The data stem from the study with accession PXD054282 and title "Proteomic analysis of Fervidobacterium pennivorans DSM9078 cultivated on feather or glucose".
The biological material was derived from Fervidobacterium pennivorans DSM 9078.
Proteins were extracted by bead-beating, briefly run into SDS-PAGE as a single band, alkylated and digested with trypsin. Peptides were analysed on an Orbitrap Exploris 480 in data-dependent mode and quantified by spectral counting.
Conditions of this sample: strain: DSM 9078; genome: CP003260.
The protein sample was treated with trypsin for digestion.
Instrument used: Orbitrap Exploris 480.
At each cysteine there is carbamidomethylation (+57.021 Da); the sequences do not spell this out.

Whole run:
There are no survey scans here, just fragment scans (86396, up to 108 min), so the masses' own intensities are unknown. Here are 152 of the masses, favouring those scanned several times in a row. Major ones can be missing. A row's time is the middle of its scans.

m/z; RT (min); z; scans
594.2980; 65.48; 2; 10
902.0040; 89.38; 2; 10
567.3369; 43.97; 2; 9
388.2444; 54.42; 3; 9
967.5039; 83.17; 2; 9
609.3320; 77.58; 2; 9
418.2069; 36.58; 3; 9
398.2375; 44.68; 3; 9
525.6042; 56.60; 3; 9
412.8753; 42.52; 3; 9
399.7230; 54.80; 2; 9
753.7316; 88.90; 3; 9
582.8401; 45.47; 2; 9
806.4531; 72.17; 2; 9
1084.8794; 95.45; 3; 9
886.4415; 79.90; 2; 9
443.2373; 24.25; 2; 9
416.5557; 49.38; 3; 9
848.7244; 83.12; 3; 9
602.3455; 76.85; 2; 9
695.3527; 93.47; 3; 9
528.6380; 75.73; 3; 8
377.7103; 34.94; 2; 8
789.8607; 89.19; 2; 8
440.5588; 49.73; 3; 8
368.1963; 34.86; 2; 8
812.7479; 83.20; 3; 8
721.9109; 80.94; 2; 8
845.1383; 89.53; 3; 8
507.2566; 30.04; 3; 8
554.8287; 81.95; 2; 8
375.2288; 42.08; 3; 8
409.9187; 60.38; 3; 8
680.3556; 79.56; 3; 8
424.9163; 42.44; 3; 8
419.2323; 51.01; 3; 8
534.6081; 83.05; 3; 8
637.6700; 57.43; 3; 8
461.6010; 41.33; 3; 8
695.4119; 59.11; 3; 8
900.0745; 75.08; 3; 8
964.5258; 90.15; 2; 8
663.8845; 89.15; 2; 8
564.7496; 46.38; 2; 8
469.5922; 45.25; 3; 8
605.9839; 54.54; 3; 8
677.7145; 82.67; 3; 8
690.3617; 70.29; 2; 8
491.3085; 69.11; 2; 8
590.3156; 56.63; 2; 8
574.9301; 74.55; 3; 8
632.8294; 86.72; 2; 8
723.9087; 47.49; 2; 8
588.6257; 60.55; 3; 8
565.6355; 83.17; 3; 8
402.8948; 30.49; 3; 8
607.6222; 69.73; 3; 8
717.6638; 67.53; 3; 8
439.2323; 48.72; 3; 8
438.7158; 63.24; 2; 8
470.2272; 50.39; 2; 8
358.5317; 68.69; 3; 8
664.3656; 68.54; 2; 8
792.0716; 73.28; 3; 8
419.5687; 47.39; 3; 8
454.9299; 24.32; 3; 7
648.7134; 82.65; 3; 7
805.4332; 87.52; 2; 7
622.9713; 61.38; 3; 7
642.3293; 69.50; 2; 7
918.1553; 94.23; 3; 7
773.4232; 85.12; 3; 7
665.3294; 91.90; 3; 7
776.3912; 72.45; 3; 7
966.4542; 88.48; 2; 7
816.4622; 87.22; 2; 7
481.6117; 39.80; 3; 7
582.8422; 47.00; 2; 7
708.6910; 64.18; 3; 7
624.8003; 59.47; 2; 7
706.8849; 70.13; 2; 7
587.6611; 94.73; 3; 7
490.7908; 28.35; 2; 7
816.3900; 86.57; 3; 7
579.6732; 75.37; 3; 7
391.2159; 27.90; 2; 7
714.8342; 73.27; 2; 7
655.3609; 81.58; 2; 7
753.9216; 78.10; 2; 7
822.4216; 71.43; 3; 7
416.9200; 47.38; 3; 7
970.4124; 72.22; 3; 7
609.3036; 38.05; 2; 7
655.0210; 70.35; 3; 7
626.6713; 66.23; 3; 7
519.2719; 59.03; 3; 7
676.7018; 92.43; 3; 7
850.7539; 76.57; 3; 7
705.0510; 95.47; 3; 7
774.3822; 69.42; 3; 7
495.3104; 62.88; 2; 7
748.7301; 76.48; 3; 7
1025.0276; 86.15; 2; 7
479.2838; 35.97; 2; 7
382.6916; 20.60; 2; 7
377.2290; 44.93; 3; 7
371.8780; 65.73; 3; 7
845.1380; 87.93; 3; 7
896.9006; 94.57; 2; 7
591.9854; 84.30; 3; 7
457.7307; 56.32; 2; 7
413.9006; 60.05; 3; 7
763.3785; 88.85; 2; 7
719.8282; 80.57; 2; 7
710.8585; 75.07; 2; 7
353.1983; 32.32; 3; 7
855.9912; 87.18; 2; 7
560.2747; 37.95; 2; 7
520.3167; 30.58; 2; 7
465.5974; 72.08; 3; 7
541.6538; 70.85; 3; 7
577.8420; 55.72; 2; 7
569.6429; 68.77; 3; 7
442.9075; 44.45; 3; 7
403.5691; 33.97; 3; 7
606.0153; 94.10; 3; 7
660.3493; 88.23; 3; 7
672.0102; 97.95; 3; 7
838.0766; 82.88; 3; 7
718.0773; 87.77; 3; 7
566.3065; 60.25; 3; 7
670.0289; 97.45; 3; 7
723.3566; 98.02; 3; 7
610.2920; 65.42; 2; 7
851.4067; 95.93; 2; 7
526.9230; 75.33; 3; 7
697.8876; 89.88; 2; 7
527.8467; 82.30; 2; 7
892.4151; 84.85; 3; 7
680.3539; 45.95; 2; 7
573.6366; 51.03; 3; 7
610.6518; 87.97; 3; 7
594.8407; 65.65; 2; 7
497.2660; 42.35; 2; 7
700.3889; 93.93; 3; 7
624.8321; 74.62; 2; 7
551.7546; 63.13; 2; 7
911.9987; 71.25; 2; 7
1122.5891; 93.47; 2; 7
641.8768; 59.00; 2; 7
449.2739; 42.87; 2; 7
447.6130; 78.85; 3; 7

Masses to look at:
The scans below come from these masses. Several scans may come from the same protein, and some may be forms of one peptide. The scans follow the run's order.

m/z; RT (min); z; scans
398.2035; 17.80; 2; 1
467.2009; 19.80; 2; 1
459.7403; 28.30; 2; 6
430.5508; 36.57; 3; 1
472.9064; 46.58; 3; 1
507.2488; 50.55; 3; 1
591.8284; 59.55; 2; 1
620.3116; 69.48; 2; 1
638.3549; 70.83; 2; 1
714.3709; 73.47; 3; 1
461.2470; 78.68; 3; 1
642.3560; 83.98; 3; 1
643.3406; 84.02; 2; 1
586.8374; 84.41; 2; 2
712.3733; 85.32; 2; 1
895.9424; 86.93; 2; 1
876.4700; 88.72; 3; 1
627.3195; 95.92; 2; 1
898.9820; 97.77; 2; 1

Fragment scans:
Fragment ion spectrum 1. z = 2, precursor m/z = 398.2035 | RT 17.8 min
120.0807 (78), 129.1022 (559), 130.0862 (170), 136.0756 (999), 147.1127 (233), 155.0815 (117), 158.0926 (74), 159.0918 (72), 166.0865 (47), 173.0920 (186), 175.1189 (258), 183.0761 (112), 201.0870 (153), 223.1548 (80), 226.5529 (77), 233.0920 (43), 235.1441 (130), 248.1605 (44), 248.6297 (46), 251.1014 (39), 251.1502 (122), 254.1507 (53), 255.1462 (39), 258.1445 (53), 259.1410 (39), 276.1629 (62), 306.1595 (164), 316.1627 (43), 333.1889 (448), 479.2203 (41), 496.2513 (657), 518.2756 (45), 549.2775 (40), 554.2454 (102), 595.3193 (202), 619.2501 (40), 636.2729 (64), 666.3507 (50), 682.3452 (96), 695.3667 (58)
Ranking:
* EAVYGTR	almost certain
From: phosphoenolpyruvate carboxykinase (ATP) (Ferpe_1804, H9UEB4)
Annotated peaks: 175.1189 (y1 +R), 276.1629 (y2 +T), 333.1889 (y3 +G), 496.2513 (y4 +Y), 248.6297 (y4++), 595.3193 (y5 +V), 666.3507 (y6 +A), 201.0870 (b2 +EA), 158.0926 (y1-NH3), 259.1410 (y2-NH3), 316.1627 (y3-NH3), 479.2203 (y4-NH3), 183.0761 (b2-H2O), 173.0920 (a2), 136.0756 (Imm-Y)

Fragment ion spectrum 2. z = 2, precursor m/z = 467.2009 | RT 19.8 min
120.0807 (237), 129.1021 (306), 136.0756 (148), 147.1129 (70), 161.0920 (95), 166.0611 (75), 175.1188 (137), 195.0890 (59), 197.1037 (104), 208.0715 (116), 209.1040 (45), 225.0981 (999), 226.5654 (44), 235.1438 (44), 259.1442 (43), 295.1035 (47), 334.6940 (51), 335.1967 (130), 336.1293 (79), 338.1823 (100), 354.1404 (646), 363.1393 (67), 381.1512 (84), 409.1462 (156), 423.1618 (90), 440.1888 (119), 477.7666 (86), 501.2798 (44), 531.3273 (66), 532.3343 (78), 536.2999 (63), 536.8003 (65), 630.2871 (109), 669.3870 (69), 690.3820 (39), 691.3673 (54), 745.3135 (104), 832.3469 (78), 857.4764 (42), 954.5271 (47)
Ranking:
* TSDYEYR	almost certain
From: phosphoenolpyruvate carboxykinase (ATP) (Ferpe_1804, H9UEB4)
Annotated peaks: 175.1188 (y1 +R), 338.1823 (y2 +Y), 630.2871 (y4 +YE), 745.3135 (y5 +D), 832.3469 (y6 +S), 161.0920 (a2), 136.0756 (Imm-Y)

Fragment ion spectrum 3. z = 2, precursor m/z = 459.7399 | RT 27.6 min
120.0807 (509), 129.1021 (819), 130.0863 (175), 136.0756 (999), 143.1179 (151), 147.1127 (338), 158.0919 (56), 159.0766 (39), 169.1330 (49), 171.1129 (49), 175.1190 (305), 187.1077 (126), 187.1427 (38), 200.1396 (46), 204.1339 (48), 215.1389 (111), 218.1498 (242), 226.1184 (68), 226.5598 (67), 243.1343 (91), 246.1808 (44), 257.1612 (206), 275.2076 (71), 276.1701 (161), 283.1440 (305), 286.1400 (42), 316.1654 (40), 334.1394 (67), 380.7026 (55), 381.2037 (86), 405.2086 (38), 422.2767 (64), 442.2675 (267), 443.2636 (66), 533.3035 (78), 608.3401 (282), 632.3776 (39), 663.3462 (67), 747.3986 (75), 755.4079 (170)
Ranking:
* YFGEFKK	highly likely
From: phosphoenolpyruvate carboxykinase (ATP) (Ferpe_1804, H9UEB4)
Annotated peaks: 147.1127 (y1 +K), 275.2076 (y2 +K), 422.2767 (y3 +F), 608.3401 (y5 +GE), 755.4079 (y6 +F), 129.1021 (y1-H2O), 130.0863 (y1-NH3), 533.3035 (y4-H2O), 283.1440 (a2), 276.1701 (int FK), 334.1394 (int FGE), 120.0807 (Imm-F), 136.0756 (Imm-Y)

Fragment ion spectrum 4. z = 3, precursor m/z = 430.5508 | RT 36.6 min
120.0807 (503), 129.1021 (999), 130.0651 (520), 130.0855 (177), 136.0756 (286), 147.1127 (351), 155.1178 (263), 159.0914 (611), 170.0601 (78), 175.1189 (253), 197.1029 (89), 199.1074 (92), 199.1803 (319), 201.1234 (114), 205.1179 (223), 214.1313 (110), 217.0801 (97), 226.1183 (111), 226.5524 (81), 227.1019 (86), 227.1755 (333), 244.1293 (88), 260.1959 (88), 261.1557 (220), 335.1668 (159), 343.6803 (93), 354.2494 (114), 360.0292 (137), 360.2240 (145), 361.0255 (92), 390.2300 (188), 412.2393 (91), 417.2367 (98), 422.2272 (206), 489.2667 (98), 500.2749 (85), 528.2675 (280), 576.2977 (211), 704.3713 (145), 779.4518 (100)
Ranking:
* GRWQWSEVNK	almost certain
From: phosphoenolpyruvate carboxykinase (ATP) (Ferpe_1804, H9UEB4)
Annotated peaks: 147.1127 (y1 +K), 261.1557 (y2 +N), 360.2240 (y3 +V), 489.2667 (y4 +E), 576.2977 (y5 +S), 214.1313 (b2 +GR), 528.2675 (b4 +WQ), 129.1021 (y1-H2O), 130.0855 (y1-NH3), 244.1293 (y2-NH3), 197.1029 (b2-NH3), 500.2749 (a4), 159.0914 (Imm-W)

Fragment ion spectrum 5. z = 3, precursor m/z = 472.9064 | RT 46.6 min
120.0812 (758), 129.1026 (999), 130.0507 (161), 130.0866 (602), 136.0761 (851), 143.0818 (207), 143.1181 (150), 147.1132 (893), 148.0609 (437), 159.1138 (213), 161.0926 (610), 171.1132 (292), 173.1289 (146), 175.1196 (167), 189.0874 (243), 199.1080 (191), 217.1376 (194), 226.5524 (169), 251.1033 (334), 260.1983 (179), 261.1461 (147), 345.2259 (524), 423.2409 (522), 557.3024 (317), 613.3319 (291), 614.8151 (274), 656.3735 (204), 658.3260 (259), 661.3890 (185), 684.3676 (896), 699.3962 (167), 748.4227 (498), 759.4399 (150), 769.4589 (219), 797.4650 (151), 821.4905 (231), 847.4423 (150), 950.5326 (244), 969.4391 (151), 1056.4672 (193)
Ranking:
* TSDYEYRELLK	almost certain
From: phosphoenolpyruvate carboxykinase (ATP) (Ferpe_1804, H9UEB4)
Annotated peaks: 147.1132 (y1 +K), 260.1983 (y2 +L), 821.4905 (y6), 950.5326 (y7 +E), 557.3024 (y8++ +Y), 614.8151 (y9++ +D), 658.3260 (y10++ +S), 189.0874 (b2 +TS), 129.1026 (y1-H2O), 130.0866 (y1-NH3), 161.0926 (a2), 136.0761 (Imm-Y)

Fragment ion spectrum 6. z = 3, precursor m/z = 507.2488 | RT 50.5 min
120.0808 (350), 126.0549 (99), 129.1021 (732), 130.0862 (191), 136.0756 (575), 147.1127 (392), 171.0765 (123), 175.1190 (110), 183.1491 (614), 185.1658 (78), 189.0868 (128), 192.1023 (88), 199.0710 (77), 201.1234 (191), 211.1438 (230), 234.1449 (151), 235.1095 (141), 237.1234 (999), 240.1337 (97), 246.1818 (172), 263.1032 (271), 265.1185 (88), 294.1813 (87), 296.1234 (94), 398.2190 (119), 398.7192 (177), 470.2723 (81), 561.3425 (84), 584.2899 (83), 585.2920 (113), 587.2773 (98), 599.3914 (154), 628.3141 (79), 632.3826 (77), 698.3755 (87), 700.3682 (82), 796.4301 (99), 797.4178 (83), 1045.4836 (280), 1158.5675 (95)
Ranking:
* TYPLSEDYEKFK	highly likely
From: phosphoenolpyruvate carboxykinase (ATP) (Ferpe_1804, H9UEB4)
Annotated peaks: 147.1127 (y1 +K), 294.1813 (y2 +F), 1045.4836 (y8), 1158.5675 (y9 +L), 628.3141 (y10++ +P), 265.1185 (b2 +TY), 129.1021 (y1-H2O), 130.0862 (y1-NH3), 237.1234 (a2), 120.0808 (Imm-F), 136.0756 (Imm-Y)

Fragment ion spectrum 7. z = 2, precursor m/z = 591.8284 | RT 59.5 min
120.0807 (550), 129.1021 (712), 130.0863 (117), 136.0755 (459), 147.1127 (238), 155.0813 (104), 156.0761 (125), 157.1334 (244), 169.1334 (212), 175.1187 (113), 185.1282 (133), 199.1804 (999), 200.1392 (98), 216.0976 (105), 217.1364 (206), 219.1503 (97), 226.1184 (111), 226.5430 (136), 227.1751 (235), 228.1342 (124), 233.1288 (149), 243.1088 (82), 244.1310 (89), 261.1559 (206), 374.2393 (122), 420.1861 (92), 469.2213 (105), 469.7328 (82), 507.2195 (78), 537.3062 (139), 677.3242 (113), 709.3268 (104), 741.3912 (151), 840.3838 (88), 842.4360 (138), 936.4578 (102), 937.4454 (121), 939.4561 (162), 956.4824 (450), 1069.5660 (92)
Ranking:
* IINTGFYLNK	almost certain
From: phosphoenolpyruvate carboxykinase (ATP) (Ferpe_1804, H9UEB4)
Annotated peaks: 147.1127 (y1 +K), 261.1559 (y2 +N), 374.2393 (y3 +L), 537.3062 (y4 +Y), 741.3912 (y6 +GF), 842.4360 (y7 +T), 956.4824 (y8 +N), 1069.5660 (y9 +I), 227.1751 (b2 +II), 129.1021 (y1-H2O), 130.0863 (y1-NH3), 244.1310 (y2-NH3), 939.4561 (y8-NH3), 199.1804 (a2), 200.1392 (int IN-CO), 216.0976 (int NT), 228.1342 (int IN), 420.1861 (int NTGF), 120.0807 (Imm-F), 136.0755 (Imm-Y)

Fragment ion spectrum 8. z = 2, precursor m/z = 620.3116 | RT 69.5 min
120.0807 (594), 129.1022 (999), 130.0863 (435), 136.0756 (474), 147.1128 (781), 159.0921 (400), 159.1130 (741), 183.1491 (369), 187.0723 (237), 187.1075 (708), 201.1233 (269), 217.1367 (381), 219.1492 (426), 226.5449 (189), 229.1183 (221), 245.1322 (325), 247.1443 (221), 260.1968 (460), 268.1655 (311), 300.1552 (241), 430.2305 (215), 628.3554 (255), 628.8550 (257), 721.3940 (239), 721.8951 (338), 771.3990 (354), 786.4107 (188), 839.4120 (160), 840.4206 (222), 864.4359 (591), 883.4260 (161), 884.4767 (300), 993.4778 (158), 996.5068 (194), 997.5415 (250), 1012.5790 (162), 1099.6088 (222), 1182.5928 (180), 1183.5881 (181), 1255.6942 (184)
Ranking:
* VFEPYANPFR	about even
From: phosphoenolpyruvate carboxykinase (ATP) (Ferpe_1804, H9UEB4), if the peptide is right
Annotated peaks: 864.4359 (y7), 993.4778 (y8 +E), 247.1443 (b2 +VF), 219.1492 (a2), 120.0807 (Imm-F), 136.0756 (Imm-Y)

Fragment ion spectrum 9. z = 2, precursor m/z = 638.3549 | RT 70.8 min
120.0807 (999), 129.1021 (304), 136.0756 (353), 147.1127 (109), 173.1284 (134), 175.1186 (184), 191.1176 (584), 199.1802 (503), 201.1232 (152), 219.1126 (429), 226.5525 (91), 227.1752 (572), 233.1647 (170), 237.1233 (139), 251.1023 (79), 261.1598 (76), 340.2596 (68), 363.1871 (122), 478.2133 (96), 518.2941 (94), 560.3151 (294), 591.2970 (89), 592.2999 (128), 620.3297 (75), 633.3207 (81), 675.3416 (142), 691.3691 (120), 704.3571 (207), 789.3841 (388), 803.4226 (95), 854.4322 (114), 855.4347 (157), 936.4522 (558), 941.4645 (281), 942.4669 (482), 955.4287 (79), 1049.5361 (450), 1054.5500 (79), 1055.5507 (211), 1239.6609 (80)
Ranking:
* ILLFNDGATVGR	almost certain
From: phosphoenolpyruvate carboxykinase (ATP) (Ferpe_1804, H9UEB4)
Annotated peaks: 175.1186 (y1 +R), 560.3151 (y6), 675.3416 (y7 +D), 789.3841 (y8 +N), 936.4522 (y9 +F), 1049.5361 (y10 +L), 227.1752 (b2 +IL), 340.2596 (b3 +L), 199.1802 (a2), 233.1647 (int LF-CO), 261.1598 (int LF), 120.0807 (Imm-F)
Likely co-fragmented peptide: VTLEKTPPELVADITER, 3+, precursor 637.69. Ions: 201.1232 (b2), 518.2941 (y4), 633.3207 (y5), 704.3571 (y6), 803.4226 (y7), 1239.6609 (y11)

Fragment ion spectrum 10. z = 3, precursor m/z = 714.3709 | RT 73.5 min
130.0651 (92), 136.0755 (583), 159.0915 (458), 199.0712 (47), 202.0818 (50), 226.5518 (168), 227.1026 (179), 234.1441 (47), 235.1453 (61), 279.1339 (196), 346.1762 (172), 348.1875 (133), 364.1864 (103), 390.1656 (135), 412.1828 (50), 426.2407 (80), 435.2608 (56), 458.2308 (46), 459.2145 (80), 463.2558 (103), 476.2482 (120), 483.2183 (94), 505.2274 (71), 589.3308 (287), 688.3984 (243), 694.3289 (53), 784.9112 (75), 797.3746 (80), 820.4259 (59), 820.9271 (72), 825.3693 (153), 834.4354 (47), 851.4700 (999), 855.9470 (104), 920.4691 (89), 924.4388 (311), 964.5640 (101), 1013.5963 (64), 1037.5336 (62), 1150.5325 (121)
Ranking:
* STIEAAFYGNNVELLTSRR	about even
From: phosphoenolpyruvate carboxykinase (ATP) (Ferpe_1804, H9UEB4), if the peptide is right
Annotated peaks: 784.9112 (y13++), 820.4259 (y14++ +A), 855.9470 (y15++ +A), 920.4691 (y16++ +E), 1150.5325 (b11-H2O), 136.0755 (Imm-Y), 820.9271 (y14++ 13C)
Likely co-fragmented peptide: YSIVIPPPNITGR, 2+, precursor 713.91. Ions: 364.1864 (b3), 463.2558 (b4), 851.4700 (y8), 964.5640 (y9)

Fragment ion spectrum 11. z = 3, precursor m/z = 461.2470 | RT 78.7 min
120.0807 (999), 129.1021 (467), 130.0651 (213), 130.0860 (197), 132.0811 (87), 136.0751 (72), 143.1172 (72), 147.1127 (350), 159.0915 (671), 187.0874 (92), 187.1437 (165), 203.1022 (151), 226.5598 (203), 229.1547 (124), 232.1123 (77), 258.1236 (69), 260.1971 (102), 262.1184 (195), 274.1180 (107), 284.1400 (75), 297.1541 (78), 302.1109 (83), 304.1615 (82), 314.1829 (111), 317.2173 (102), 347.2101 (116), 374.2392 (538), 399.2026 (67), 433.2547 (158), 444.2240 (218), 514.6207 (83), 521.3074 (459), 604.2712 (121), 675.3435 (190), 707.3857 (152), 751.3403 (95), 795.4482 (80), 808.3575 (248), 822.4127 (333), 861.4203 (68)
Ranking:
* KANFVDWFGGLK	almost certain
From: phosphoenolpyruvate carboxykinase (ATP) (Ferpe_1804, H9UEB4)
Annotated peaks: 147.1127 (y1 +K), 260.1971 (y2 +L), 317.2173 (y3 +G), 374.2392 (y4 +G), 521.3074 (y5 +F), 707.3857 (y6 +W), 822.4127 (y7 +D), 314.1829 (b3 +KAN), 675.3435 (b6 +FVD), 861.4203 (b7 +W), 129.1021 (y1-H2O), 130.0860 (y1-NH3), 297.1541 (b3-NH3), 444.2240 (b4-NH3), 262.1184 (int NF), 274.1180 (int DW-CO), 302.1109 (int DW), 120.0807 (Imm-F), 159.0915 (Imm-W)

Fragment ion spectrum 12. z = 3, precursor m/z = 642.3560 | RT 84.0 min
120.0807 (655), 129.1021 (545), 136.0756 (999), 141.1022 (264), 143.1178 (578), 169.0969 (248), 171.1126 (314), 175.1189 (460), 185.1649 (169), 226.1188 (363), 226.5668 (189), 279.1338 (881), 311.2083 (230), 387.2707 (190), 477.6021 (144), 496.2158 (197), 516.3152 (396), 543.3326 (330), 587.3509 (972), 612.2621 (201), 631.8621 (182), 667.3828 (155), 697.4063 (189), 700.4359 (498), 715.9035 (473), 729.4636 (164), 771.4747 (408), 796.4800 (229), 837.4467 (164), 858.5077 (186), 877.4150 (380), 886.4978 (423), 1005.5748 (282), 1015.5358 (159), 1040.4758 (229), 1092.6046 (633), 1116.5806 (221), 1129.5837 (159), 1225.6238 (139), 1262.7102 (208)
Ranking:
* KIIGMPGVNEDALAEVLR	almost certain
From: phosphoenolpyruvate carboxykinase (ATP) (Ferpe_1804, H9UEB4)
Annotated peaks: 175.1189 (y1 +R), 387.2707 (y3 +VL), 516.3152 (y4 +E), 587.3509 (y5 +A), 700.4359 (y6 +L), 771.4747 (y7 +A), 886.4978 (y8 +D), 1015.5358 (y9 +E), 1129.5837 (y10 +N), 543.3326 (b5), 697.4063 (b7 +PG), 796.4800 (b8 +V), 1225.6238 (b12), 612.2621 (int PGVNED)

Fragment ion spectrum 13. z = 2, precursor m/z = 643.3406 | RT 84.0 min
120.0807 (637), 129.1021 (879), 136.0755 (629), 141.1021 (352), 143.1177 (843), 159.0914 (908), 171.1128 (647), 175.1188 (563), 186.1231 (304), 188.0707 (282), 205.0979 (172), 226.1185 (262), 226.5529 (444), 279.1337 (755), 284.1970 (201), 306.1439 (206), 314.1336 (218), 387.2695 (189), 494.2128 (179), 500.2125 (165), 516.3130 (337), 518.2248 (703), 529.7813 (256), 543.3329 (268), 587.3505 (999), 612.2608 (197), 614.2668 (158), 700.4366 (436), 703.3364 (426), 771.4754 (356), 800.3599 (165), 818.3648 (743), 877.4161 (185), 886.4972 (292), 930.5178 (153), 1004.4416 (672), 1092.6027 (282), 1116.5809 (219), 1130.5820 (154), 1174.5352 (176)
Compared with scan 12, the neutral mass is about 639.38 Da lighter. Recurring here: scan 12's y1, y3, y4, y5, y6, y7 and y8.
Ranking:
* GVNEDALAEVLR	almost certain
From: phosphoenolpyruvate carboxykinase (ATP) (Ferpe_1804, H9UEB4)
Annotated peaks: 175.1188 (y1 +R), 387.2695 (y3 +VL), 516.3130 (y4 +E), 587.3505 (y5 +A), 700.4366 (y6 +L), 771.4754 (y7 +A), 886.4972 (y8 +D), 129.1021 (a2)

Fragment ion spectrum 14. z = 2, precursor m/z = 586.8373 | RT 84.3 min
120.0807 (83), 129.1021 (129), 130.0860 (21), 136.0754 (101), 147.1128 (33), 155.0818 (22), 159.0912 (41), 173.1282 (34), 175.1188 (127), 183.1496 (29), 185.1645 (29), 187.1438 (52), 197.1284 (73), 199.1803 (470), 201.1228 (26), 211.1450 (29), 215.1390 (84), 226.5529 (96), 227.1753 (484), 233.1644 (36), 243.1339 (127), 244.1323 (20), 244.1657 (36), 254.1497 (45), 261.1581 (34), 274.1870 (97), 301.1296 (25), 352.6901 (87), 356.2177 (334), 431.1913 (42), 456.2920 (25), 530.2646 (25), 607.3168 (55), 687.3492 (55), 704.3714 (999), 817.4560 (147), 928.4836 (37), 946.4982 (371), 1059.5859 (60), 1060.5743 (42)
Ranking:
* ILEIPGFEVR	almost certain
From: phosphoenolpyruvate carboxykinase (ATP) (Ferpe_1804, H9UEB4)
Annotated peaks: 175.1188 (y1 +R), 274.1870 (y2 +V), 607.3168 (y5 +GFE), 704.3714 (y6 +P), 352.6901 (y6++), 817.4560 (y7 +I), 946.4982 (y8 +E), 1059.5859 (y9 +L), 227.1753 (b2 +IL), 356.2177 (b3 +E), 687.3492 (y6-NH3), 928.4836 (y8-H2O), 199.1803 (a2), 155.0818 (int PG), 183.1496 (int IP-CO), 211.1450 (int IP), 215.1390 (int LE-CO), 243.1339 (int LE), 431.1913 (int PGFE), 530.2646 (int PGFEV), 120.0807 (Imm-F)

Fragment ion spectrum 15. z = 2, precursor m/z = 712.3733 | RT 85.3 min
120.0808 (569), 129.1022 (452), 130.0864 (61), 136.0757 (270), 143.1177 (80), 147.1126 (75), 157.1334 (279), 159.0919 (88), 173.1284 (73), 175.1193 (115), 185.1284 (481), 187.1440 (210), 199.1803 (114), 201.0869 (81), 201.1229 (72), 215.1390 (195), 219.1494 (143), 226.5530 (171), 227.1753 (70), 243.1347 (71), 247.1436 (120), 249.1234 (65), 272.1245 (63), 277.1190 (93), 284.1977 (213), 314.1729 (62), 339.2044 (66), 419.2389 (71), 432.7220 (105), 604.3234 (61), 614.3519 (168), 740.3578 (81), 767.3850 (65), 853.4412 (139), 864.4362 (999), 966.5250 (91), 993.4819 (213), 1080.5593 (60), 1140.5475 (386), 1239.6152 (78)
Ranking:
* ALVFEPYANPFR	almost certain
From: phosphoenolpyruvate carboxykinase (ATP) (Ferpe_1804, H9UEB4)
Annotated peaks: 175.1193 (y1 +R), 419.2389 (y3 +PF), 604.3234 (y5 +AN), 767.3850 (y6 +Y), 864.4362 (y7 +P), 432.7220 (y7++), 993.4819 (y8 +E), 1140.5475 (y9 +F), 1239.6152 (y10 +V), 185.1284 (b2 +AL), 284.1977 (b3 +V), 157.1334 (a2), 219.1494 (int VF-CO), 247.1436 (int VF), 249.1234 (int FE-CO), 277.1190 (int FE), 120.0808 (Imm-F), 136.0757 (Imm-Y)

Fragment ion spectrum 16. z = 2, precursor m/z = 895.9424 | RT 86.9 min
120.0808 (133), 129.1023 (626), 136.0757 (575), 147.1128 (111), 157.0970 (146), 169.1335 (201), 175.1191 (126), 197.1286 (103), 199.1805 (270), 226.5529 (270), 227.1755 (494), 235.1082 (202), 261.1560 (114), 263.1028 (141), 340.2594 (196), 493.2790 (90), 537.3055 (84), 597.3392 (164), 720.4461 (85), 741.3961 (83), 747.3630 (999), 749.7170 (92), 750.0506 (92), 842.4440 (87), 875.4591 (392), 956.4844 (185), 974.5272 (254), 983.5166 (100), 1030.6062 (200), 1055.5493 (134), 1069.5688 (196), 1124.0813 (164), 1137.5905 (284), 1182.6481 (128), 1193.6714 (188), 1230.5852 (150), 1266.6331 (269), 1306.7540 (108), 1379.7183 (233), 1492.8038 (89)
Compared with scan 7, the neutral mass is about 608.23 Da heavier. Recurring here: scan 7's y1, y2, y4, y6, y7, y8 and y9.
Ranking:
* GVECYIINTGFYLNK	almost certain
From: phosphoenolpyruvate carboxykinase (ATP) (Ferpe_1804, H9UEB4)
Annotated peaks: 147.1128 (y1 +K), 261.1560 (y2 +N), 537.3055 (y4 +YL), 741.3961 (y6 +GF), 842.4440 (y7 +T), 956.4844 (y8 +N), 1069.5688 (y9 +I), 1182.6481 (y10 +I), 157.0970 (b2 +GV), 129.1023 (a2), 120.0808 (Imm-F), 136.0757 (Imm-Y)
Likely co-fragmented peptide: ILLVHGSPVNYLLEYVKPSTSAER, 3+, precursor 895.83. Ions: 175.1191 (y1), 227.1755 (b2), 340.2594 (b3), 720.4461 (b7), 747.3630 (y7), 875.4591 (y8), 974.5272 (y9), 1030.6062 (b10), 1137.5905 (y10), 1193.6714 (b11), 1266.6331 (y11), 1306.7540 (b12), 1379.7183 (y12), 1492.8038 (y13)

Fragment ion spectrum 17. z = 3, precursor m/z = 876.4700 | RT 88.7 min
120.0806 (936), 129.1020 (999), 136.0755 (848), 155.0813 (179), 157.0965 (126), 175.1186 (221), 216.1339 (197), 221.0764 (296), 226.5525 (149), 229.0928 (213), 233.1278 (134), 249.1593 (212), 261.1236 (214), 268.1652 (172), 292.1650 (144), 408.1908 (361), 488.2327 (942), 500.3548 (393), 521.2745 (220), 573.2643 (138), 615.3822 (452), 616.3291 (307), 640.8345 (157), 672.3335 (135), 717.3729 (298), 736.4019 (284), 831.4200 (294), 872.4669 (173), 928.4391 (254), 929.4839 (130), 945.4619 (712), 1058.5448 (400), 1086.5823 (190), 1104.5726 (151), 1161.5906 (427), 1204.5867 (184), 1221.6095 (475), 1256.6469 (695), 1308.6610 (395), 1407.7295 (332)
Ranking:
* SPGTIVTDLPVYKPELLNLDEGTR	about even
From: phosphoenolpyruvate carboxykinase (ATP) (Ferpe_1804, H9UEB4), if the peptide is right
Annotated peaks: 175.1186 (y1 +R), 1256.6469 (y11), 872.4669 (y15++), 1086.5823 (y19++), 672.3335 (y6-H2O), 157.0965 (a2), 136.0755 (Imm-Y)

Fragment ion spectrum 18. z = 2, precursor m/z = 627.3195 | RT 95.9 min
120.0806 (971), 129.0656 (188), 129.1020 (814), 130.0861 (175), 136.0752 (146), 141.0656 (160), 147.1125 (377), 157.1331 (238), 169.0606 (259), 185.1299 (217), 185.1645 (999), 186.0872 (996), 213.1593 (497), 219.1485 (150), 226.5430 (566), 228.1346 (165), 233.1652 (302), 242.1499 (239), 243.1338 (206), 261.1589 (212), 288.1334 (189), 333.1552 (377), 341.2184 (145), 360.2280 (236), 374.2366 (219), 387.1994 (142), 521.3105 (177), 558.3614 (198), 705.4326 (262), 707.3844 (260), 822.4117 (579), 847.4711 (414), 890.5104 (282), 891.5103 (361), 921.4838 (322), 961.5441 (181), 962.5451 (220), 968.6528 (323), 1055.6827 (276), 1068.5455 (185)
Relative to scan 11, this peptide measures about 128.09 Da lighter. Shared peaks include scan 11's y1, y4, y5, y6 and y7. Moved by the same mass: scan 11's b3 to 186.0872 (b2 here).
Ranking:
* ANFVDWFGGLK	almost certain
From: phosphoenolpyruvate carboxykinase (ATP) (Ferpe_1804, H9UEB4)
Annotated peaks: 147.1125 (y1 +K), 374.2366 (y4 +GGL), 521.3105 (y5 +F), 261.1589 (y5++), 707.3844 (y6 +W), 822.4117 (y7 +D), 921.4838 (y8 +V), 1068.5455 (y9 +F), 186.0872 (b2 +AN), 333.1552 (b3 +F), 129.1020 (y1-H2O), 130.0861 (y1-NH3), 169.0606 (b2-NH3), 228.1346 (int GGL), 120.0806 (Imm-F)
Likely co-fragmented peptide: IAGVIEEISPAIVSLIKK, 3+, precursor 627.39. Ions: 185.1299 (b2), 242.1499 (b3), 341.2184 (b4), 968.6528 (y9), 1055.6827 (y10)

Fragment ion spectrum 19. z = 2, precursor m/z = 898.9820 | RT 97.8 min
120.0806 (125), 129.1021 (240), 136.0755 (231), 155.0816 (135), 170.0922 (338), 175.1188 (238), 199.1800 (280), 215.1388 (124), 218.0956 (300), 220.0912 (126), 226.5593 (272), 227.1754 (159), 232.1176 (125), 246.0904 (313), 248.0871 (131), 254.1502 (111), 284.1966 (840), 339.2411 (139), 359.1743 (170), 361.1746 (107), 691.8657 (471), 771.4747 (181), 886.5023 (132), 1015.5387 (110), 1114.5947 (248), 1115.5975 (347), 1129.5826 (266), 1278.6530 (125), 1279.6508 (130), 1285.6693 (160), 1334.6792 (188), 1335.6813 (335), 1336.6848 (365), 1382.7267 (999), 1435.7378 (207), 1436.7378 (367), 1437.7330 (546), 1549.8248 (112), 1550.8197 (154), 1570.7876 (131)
Against scan 12, this peptide measures about 128.10 Da lighter. The peaks in common include scan 12's y1, y7, y8, y9 and y10.
Ranking:
* IIGMPGVNEDALAEVLR	almost certain
From: phosphoenolpyruvate carboxykinase (ATP) (Ferpe_1804, H9UEB4)
Annotated peaks: 175.1188 (y1 +R), 771.4747 (y7), 886.5023 (y8 +D), 1015.5387 (y9 +E), 1129.5826 (y10 +N), 1285.6693 (y12 +GV), 1382.7267 (y13 +P), 691.8657 (y13++), 1570.7876 (y15 +GM), 227.1754 (b2 +II), 284.1966 (b3 +G), 199.1800 (a2), 254.1502 (int PGV)

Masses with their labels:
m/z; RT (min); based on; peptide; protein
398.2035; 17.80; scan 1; EAVYGTR; phosphoenolpyruvate carboxykinase (ATP) (H9UEB4)
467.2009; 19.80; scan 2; TSDYEYR; phosphoenolpyruvate carboxykinase (ATP) (H9UEB4)
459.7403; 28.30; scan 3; YFGEFKK; phosphoenolpyruvate carboxykinase (ATP) (H9UEB4)
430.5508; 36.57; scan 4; GRWQWSEVNK; phosphoenolpyruvate carboxykinase (ATP) (H9UEB4)
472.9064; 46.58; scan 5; TSDYEYRELLK; phosphoenolpyruvate carboxykinase (ATP) (H9UEB4)
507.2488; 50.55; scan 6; TYPLSEDYEKFK; phosphoenolpyruvate carboxykinase (ATP) (H9UEB4)
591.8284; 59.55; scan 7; IINTGFYLNK; phosphoenolpyruvate carboxykinase (ATP) (H9UEB4)
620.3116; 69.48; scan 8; VFEPYANPFR (only a guess); phosphoenolpyruvate carboxykinase (ATP) (H9UEB4), if the peptide is right
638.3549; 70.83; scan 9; ILLFNDGATVGR; phosphoenolpyruvate carboxykinase (ATP) (H9UEB4)
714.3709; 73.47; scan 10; STIEAAFYGNNVELLTSRR (uncertain); phosphoenolpyruvate carboxykinase (ATP) (H9UEB4), if the peptide is right
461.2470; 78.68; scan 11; KANFVDWFGGLK; phosphoenolpyruvate carboxykinase (ATP) (H9UEB4)
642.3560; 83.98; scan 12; KIIGMPGVNEDALAEVLR; phosphoenolpyruvate carboxykinase (ATP) (H9UEB4)
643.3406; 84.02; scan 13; GVNEDALAEVLR; phosphoenolpyruvate carboxykinase (ATP) (H9UEB4)
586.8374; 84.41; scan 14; ILEIPGFEVR; phosphoenolpyruvate carboxykinase (ATP) (H9UEB4)
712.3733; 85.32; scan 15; ALVFEPYANPFR; phosphoenolpyruvate carboxykinase (ATP) (H9UEB4)
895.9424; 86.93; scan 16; GVECYIINTGFYLNK; phosphoenolpyruvate carboxykinase (ATP) (H9UEB4)
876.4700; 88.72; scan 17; SPGTIVTDLPVYKPELLNLDEGTR (uncertain); phosphoenolpyruvate carboxykinase (ATP) (H9UEB4), if the peptide is right
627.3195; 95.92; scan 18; ANFVDWFGGLK; phosphoenolpyruvate carboxykinase (ATP) (H9UEB4)
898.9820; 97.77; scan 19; IIGMPGVNEDALAEVLR; phosphoenolpyruvate carboxykinase (ATP) (H9UEB4)

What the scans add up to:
- Scans 1, 2, 3, 4, 5, 6, 7, 9, 11, 12, 13, 14, 15, 16, 18 and 19: 16 peptides of phosphoenolpyruvate carboxykinase (ATP) (Ferpe_1804, H9UEB4). These scans cover residues 5-14, 73-84, 90-114, 210-216, 412-435, 441-455 and 473-505 of its 543 residues. Scans 8, 10 and 17 may belong here too.